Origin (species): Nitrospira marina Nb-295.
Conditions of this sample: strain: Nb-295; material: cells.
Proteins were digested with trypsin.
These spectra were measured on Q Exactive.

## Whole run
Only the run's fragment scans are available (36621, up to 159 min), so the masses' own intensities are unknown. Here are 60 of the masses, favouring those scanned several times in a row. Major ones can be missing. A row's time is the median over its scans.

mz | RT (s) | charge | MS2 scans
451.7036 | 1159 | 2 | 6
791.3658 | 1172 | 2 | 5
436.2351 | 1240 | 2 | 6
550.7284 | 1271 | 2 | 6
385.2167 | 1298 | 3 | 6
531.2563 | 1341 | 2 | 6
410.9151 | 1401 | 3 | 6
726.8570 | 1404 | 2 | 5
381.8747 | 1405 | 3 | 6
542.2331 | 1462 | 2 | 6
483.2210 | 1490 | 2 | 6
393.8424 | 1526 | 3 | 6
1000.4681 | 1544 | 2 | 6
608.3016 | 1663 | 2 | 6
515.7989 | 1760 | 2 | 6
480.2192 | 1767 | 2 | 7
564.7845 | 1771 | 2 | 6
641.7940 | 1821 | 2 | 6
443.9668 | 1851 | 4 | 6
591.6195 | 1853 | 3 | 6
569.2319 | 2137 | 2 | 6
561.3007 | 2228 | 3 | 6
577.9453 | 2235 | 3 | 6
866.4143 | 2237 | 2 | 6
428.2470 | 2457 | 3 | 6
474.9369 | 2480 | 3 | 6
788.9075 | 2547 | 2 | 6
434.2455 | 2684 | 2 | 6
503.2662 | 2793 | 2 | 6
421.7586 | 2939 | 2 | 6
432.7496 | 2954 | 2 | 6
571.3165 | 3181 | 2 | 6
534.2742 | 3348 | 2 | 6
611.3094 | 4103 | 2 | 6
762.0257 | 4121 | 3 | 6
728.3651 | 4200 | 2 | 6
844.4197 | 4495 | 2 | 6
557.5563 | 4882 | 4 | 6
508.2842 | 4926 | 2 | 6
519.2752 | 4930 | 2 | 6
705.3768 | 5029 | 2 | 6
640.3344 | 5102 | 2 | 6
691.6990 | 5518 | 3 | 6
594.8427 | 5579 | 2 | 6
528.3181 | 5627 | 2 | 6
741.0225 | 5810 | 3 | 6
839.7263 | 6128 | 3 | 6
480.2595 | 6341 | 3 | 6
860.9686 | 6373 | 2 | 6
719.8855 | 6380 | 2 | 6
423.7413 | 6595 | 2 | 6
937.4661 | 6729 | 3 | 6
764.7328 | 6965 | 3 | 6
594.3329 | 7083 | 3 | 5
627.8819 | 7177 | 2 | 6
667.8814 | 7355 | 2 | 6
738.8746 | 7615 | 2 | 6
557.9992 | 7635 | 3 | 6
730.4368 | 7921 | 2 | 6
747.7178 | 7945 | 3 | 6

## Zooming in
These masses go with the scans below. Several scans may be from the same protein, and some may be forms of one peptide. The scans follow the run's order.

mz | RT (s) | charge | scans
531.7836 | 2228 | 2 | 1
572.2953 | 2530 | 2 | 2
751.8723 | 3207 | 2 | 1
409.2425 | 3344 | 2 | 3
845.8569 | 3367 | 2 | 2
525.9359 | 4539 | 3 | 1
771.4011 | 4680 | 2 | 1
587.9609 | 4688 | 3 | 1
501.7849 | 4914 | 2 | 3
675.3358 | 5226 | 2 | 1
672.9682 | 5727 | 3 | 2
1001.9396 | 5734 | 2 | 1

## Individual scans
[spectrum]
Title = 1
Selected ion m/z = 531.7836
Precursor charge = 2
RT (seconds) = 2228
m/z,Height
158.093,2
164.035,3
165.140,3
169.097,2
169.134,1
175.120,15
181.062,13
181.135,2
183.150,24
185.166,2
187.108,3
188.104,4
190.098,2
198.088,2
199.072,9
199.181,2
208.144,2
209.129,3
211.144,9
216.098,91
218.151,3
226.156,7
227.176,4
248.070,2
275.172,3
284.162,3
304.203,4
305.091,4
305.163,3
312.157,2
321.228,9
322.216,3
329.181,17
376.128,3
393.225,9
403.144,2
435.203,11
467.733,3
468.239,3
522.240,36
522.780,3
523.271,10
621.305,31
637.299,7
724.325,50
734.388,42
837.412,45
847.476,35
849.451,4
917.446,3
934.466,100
Assigned peaks:
  218.15 y2
  275.17 y3
  435.20 y4
  522.24 y5
  621.31 y6
  734.39 y7
  847.48 y8
  216.10 b2
  329.18 b3
  198.09 b2-H2O
  199.07 b2-NH3
  312.16 b3-NH3
  188.10 a2
  522.78 prec-H2O++
  523.27 prec-NH3++
  169.10 int(VS-H2O)
  187.11 int(VS)
  199.18 int(IL-CO)
  227.18 int(IL)
  248.07 int(SC[Carbamidomethyl])
  305.09 int(SC[Carbamidomethyl]G)
  376.13 int(SC[Carbamidomethyl]GA)
Proposed peptide: SQILVSC[Carbamidomethyl]GAK
Posterior probability: 0.98
From: Aminotransferase (aspC, A0ABM8RSU0, Nitrospira defluvii)

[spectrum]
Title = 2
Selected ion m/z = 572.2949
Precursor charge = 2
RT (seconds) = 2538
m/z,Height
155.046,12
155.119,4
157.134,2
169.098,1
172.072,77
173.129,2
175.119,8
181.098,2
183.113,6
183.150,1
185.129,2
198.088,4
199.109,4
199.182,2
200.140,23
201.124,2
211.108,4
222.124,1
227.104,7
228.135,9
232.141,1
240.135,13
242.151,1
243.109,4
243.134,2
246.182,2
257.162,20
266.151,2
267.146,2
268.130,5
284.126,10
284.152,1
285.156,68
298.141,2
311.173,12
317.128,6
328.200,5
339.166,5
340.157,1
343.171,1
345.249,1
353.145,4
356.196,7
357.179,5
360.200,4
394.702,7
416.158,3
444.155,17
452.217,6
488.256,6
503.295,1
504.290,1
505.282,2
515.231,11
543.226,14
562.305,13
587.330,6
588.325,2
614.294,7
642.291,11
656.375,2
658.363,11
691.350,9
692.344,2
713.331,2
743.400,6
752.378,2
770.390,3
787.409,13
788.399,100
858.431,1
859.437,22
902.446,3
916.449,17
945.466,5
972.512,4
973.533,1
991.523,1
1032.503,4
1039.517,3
Assigned peaks:
  246.18 y2
  345.25 y3
  505.28 y4
  562.31 y5
  691.35 y6
  788.40 y7
  394.70 y7++
  859.44 y8
  972.51 y9
  172.07 b2
  285.16 b3
  356.20 b4
  488.26 y4-NH3
  770.39 y7-H2O
  155.05 b2-NH3
  267.15 b3-H2O
  268.13 b3-NH3
  339.17 b4-NH3
  257.16 a3
  328.20 a4
  157.13 int(LA-CO)
  169.10 int(AP)
  185.13 int(LA)
  199.11 int(PE-CO)
  200.14 int(NL-CO)
  227.10 int(PE)
  228.14 int(NL)
  284.13 int(PEG)
  298.14 int(APE)
  317.13 int(GC[Carbamidomethyl]V)
  444.16 int(PEGC[Carbamidomethyl])
  543.23 int(PEGC[Carbamidomethyl]V)
  642.29 int(PEGC[Carbamidomethyl]VV)
Proposed peptide: GNLAPEGC[Carbamidomethyl]VVK
Posterior probability: 0.99
From: Dihydroxy-acid dehydratase (ilvD, D8PIK5, Nitrospira defluvii)

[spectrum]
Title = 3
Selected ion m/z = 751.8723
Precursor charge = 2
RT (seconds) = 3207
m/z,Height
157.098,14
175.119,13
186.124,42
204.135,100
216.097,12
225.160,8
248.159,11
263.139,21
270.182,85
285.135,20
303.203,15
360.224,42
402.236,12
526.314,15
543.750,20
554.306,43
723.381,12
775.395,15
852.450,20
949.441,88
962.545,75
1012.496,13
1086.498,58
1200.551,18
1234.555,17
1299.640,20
Assigned peaks:
  204.14 y2
  303.20 y3
  360.22 y4
  775.40 y8
  949.44 y9
  1086.50 y10
  543.75 y10++
  157.10 b2
  270.18 b3
  554.31 b5
  1200.55 b11
  186.12 y2-H2O
  526.31 a5
  285.14 int(FH)
Proposed peptide: GVLFHC[Propionamide]DATQGVGK
Posterior probability: 0.90
From: Cysteine desulfurase IscS (iscS, A0A0K2GIC1, Nitrospira moscoviensis)

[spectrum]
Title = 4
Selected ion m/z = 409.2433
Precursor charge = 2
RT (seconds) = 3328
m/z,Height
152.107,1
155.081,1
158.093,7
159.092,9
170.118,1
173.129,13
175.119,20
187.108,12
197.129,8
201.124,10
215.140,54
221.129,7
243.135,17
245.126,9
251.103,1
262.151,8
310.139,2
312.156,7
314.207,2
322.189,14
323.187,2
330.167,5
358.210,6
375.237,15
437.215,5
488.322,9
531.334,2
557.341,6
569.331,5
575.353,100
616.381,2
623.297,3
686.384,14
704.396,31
Assigned peaks:
  175.12 y1
  262.15 y2
  375.24 y3
  488.32 y4
  575.35 y5
  704.40 y6
  243.14 b2
  330.17 b3
  158.09 y1-NH3
  245.13 y2-NH3
  358.21 y3-NH3
  557.34 y5-H2O
  686.38 y6-H2O
  312.16 b3-H2O
  215.14 a2
  173.13 int(SL-CO)
  201.12 int(SL)
  314.21 int(SLI)
Proposed peptide: IESLISR
Posterior probability: 0.50
Also possible: LESILSR (0.50)
From: Putative Zn-dependent peptidase, M16 family (NITMOv2_4176, A0A0K2GHZ8, Nitrospira moscoviensis)

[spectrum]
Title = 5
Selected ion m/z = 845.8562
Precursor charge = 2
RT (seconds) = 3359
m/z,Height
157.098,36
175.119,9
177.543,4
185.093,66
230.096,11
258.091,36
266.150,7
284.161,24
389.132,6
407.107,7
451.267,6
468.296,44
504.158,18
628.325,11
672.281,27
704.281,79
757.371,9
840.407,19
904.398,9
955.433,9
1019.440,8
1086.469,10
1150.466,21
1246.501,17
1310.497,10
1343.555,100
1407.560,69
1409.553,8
Assigned peaks:
  175.12 y1
  468.30 y4
  628.33 y5
  757.37 y6
  904.40 y7
  1019.44 y8
  1150.47 y9
  1310.50 y10
  1407.56 y11
  704.28 y11++
  185.09 b2
  284.16 b3
  672.28 b6
  451.27 y4-NH3
  840.41 y7-CH4SO
  955.43 y8-CH4SO
  1086.47 y9-CH4SO
  1246.50 y10-CH4SO
  1343.56 y11-CH4SO
  266.15 b3-H2O
  157.10 a2
  230.10 int(PC[Carbamidomethyl]-CO)
  258.09 int(PC[Carbamidomethyl])
  389.13 int(PC[Carbamidomethyl]M)
  407.11 int(C[Carbamidomethyl]MD)
  504.16 int(PC[Carbamidomethyl]MD)
Proposed peptide: SPVPC[Carbamidomethyl]MDM[Oxidation]EC[Carbamidomethyl]PPVR
Posterior probability: 0.98
From: Pyruvate:ferredoxin oxidoreductase, alpha subunit (NSPZN2_10338, A0ABM8QEV7, Nitrospira defluvii)

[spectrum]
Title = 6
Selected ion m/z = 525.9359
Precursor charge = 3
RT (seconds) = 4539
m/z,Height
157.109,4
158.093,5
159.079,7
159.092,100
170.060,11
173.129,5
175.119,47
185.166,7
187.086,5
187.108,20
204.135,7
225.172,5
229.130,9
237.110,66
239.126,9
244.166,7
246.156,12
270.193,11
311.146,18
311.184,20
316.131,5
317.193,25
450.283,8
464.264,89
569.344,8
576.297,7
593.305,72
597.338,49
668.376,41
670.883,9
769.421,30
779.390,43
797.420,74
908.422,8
Assigned peaks:
  175.12 y1
  246.16 y2
  317.19 y3
  464.26 y4
  593.31 y5
  779.39 y6
  908.42 y7
  270.19 b2
  597.34 b5
  668.38 b6
  797.42 b7
  157.11 y1-H2O
  158.09 y1-NH3
  229.13 y2-NH3
  450.28 b4-H2O
  569.34 a5
  769.42 a7
  316.13 int(EW)
  159.09 imm(W)
Proposed peptide: RLPTEAEWEFAAR
Posterior probability: 0.99
From: FGE-sulfatase domain-containing protein (NSPZN2_11586, A0ABM8QW46, Nitrospira defluvii)

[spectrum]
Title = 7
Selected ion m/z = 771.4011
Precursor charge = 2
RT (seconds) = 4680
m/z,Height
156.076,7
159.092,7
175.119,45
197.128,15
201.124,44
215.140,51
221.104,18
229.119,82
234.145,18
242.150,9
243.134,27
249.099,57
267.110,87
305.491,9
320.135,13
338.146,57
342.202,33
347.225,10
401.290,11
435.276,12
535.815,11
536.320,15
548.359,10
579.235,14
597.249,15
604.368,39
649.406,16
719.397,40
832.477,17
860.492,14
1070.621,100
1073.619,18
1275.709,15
Assigned peaks:
  234.15 y2
  347.23 y3
  604.37 y6
  719.40 y7
  832.48 y8
  1073.62 y11
  1275.71 y13
  267.11 b2
  338.15 b3
  597.25 b6
  249.10 b2-H2O
  320.14 b3-H2O
  579.24 b6-H2O
  201.12 int(LS)
  229.12 int(LN[Deamidated])
  242.15 int(GAI)
  342.20 int(ILN[Deamidated])
Proposed peptide: EHAMGAILN[Deamidated]GLSLSK
Posterior probability: 0.99
From: Transketolase (tkt, A0ABN7MG16, Nitrospira defluvii)

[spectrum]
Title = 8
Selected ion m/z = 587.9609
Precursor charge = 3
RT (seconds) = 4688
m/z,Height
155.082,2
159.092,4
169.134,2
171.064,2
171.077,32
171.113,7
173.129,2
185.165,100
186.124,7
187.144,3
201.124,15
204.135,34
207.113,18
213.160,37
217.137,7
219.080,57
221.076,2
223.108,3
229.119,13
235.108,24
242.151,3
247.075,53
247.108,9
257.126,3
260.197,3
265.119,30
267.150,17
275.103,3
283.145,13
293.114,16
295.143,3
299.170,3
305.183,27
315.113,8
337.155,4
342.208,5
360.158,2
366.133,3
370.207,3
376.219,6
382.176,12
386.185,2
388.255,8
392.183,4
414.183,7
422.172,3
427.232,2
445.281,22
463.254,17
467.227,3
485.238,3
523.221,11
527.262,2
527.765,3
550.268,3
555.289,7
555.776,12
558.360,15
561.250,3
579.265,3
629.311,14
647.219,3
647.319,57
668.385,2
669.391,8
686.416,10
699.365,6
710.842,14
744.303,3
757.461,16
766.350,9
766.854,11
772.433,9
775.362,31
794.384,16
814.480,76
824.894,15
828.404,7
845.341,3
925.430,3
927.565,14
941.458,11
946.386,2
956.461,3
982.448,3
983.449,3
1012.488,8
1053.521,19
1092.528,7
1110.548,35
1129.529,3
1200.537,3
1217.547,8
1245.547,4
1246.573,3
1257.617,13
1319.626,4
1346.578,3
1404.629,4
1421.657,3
Assigned peaks:
  204.14 y2
  305.18 y3
  376.22 y4
  463.25 y5
  828.40 y8
  956.46 y10
  1053.52 y11
  527.26 y11++
  1110.55 y12
  555.78 y12++
  1257.62 y13
  629.31 y13++
  710.84 y14++
  775.36 y15++
  824.89 y16++
  550.27 y16+++
  213.16 b2
  342.21 b3
  186.12 y2-H2O
  1092.53 y12-H2O
  766.35 y15-H2O++
  766.85 y15-NH3++
  185.17 a2
  392.18 int(VEY)
Proposed peptide: IVEYFGPGAETISATGK plus a sodium ion in place of a proton (+21.982 Da), site not determined
Posterior probability: 0.90
From: Aconitate hydratase A (acnA, A0A0K2G845, Nitrospira moscoviensis)

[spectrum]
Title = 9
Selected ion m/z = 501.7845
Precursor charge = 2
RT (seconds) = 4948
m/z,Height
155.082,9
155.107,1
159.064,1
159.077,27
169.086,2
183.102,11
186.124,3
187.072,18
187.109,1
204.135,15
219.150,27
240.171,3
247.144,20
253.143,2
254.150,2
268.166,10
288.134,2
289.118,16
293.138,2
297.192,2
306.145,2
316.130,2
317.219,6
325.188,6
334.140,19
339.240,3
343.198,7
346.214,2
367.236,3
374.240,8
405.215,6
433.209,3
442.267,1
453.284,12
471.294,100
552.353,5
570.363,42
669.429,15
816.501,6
Assigned peaks:
  204.14 y2
  317.22 y3
  374.24 y4
  471.29 y5
  570.36 y6
  669.43 y7
  816.50 y8
  187.07 b2
  334.14 b3
  433.21 b4
  186.12 y2-H2O
  187.11 y2-NH3
  316.13 b3-H2O
  159.08 a2
  306.15 a3
  405.22 a4
  155.08 int(PG)
  219.15 int(FV-CO)
  247.14 int(FV)
  254.15 int(VPG)
  268.17 int(PGI)
  325.19 int(PGIG)
  346.21 int(FVV)
  367.24 int(VPGI)
Proposed peptide: N[Deamidated]AFVVPGIGK
Posterior probability: 0.98
From: Viral histone-like protein (NSPZN2_11574, A0ABM8QVZ9, Nitrospira defluvii)

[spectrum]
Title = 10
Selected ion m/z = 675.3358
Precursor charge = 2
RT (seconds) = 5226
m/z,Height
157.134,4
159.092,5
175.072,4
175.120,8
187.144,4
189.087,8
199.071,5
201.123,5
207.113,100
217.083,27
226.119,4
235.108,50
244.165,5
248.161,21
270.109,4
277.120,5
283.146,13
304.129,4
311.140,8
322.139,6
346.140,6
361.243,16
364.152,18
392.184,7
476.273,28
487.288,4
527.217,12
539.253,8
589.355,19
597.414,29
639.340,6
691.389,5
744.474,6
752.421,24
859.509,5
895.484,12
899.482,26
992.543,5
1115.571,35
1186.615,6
Assigned peaks: no ion series assigned
Proposed peptide: unknown

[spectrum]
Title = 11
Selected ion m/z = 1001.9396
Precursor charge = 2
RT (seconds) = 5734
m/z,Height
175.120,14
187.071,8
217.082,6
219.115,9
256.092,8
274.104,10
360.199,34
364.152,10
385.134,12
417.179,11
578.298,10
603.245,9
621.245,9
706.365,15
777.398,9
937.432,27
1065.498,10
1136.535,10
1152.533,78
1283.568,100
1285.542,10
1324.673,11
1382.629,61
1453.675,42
Assigned peaks:
  175.12 y1
  360.20 y4
  578.30 y6
  706.37 y8
  777.40 y9
  937.43 y10
  1065.50 y11
  1152.53 y12
  1283.57 y13
  1382.63 y14
  1453.68 y15
  187.07 b2
  274.10 b3
  621.25 b6
  256.09 b3-H2O
  385.13 b4-H2O
  603.25 b6-H2O
  217.08 int(ES)
  219.12 int(FA)
  364.15 int(SEF)
Proposed peptide: GESEFAVMSQC[Carbamidomethyl]AGAAFGGAR
Posterior probability: 0.99
From: Pyruvate:ferredoxin oxidoreductase, alpha subunit (NSPZN2_10338, A0ABM8QEV7, Nitrospira defluvii)

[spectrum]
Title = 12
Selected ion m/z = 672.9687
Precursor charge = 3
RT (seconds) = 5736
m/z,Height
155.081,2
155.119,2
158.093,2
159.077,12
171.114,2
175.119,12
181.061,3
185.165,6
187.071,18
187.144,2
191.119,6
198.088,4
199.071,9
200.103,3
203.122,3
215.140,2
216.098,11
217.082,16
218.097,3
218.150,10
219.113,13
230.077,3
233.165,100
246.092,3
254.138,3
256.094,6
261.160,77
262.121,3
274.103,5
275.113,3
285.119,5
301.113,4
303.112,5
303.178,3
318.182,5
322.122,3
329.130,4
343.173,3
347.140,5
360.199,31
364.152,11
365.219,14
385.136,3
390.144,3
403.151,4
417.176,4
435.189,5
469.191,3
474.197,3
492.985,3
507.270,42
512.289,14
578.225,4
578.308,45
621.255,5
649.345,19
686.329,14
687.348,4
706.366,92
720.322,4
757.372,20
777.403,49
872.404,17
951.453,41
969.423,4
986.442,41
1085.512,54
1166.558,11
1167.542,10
Against scan 11, this peptide measures about 14.02 Da heavier. Shared peaks include that scan's b2, b3, b6, y1, y4, y6, y8 and y9. Moved by the same mass: scan 11's y10 to 951.45, y12 to 1166.56.
Assigned peaks:
  175.12 y1
  303.18 y3
  360.20 y4
  507.27 y5
  254.14 y5++
  578.31 y6
  649.35 y7
  706.37 y8
  777.40 y9
  951.45 y10
  1166.56 y12
  872.40 y17++
  187.07 b2
  274.10 b3
  403.15 b4
  621.26 b6
  720.32 b7
  158.09 y1-NH3
  343.17 y4-NH3
  256.09 b3-H2O
  385.14 b4-H2O
  159.08 a2
  171.11 int(AV)
  191.12 int(FA-CO)
  198.09 int(SQ-H2O)
  199.07 int(ES-H2O)
  200.10 int(AGA)
  216.10 int(SQ)
  217.08 int(ES)
  218.10 int(C[Propionamide]A-CO)
  219.11 int(FA)
  246.09 int(C[Propionamide]A)
  262.12 int(FGG)
  303.11 int(QC[Propionamide])
  318.18 int(FAV)
  329.13 int(MSQ-H2O)
  347.14 int(MSQ)
  364.15 int(SEF)
  390.14 int(SQC[Propionamide])
  435.19 int(SEFA)
Proposed peptide: GESEFAVMSQC[Propionamide]AGAAFGGAR
Posterior probability: 0.90
From: Pyruvate:ferredoxin oxidoreductase, alpha subunit (NSPZN2_10338, A0ABM8QEV7, Nitrospira defluvii)

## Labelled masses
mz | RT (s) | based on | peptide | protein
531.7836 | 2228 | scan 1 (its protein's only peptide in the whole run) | SQILVSC[Carbamidomethyl]GAK | aspC (rests on one peptide)
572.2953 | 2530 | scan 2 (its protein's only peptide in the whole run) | GNLAPEGC[Carbamidomethyl]VVK | ilvD (rests on one peptide)
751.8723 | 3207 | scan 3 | GVLFHC[Propionamide]DATQGVGK | iscS
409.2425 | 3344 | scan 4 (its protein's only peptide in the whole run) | IESLISR (I or L uncertain) | Putative Zn-dependent peptidase, M16 family (A0A0K2GHZ8) (rests on one peptide)
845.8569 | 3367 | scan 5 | SPVPC[Carbamidomethyl]MDM[Oxidation]EC[Carbamidomethyl]PPVR | Pyruvate:ferredoxin oxidoreductase, alpha subunit (A0ABM8QEV7)
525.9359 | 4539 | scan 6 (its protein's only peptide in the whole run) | RLPTEAEWEFAAR | FGE-sulfatase domain-containing protein (A0ABM8QW46) (rests on one peptide)
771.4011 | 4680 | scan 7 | EHAMGAILN[Deamidated]GLSLSK | tkt
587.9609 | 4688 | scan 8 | IVEYFGPGAETISATGK with a sodium ion in place of a proton (+21.982 Da) (unlocalised) | acnA
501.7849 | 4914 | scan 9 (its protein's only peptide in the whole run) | N[Deamidated]AFVVPGIGK | Viral histone-like protein (A0ABM8QVZ9) (rests on one peptide)
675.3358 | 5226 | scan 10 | not assigned | -
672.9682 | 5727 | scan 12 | GESEFAVMSQC[Propionamide]AGAAFGGAR | Pyruvate:ferredoxin oxidoreductase, alpha subunit (A0ABM8QEV7)
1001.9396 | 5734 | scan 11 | GESEFAVMSQC[Carbamidomethyl]AGAAFGGAR | Pyruvate:ferredoxin oxidoreductase, alpha subunit (A0ABM8QEV7)

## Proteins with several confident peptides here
- Scans 5, 11 and 12: 2 peptides of Pyruvate:ferredoxin oxidoreductase, alpha subunit (NSPZN2_10338, A0ABM8QEV7, Nitrospira defluvii). These scans cover residues 83-102 and 223-236 of its 403 residues.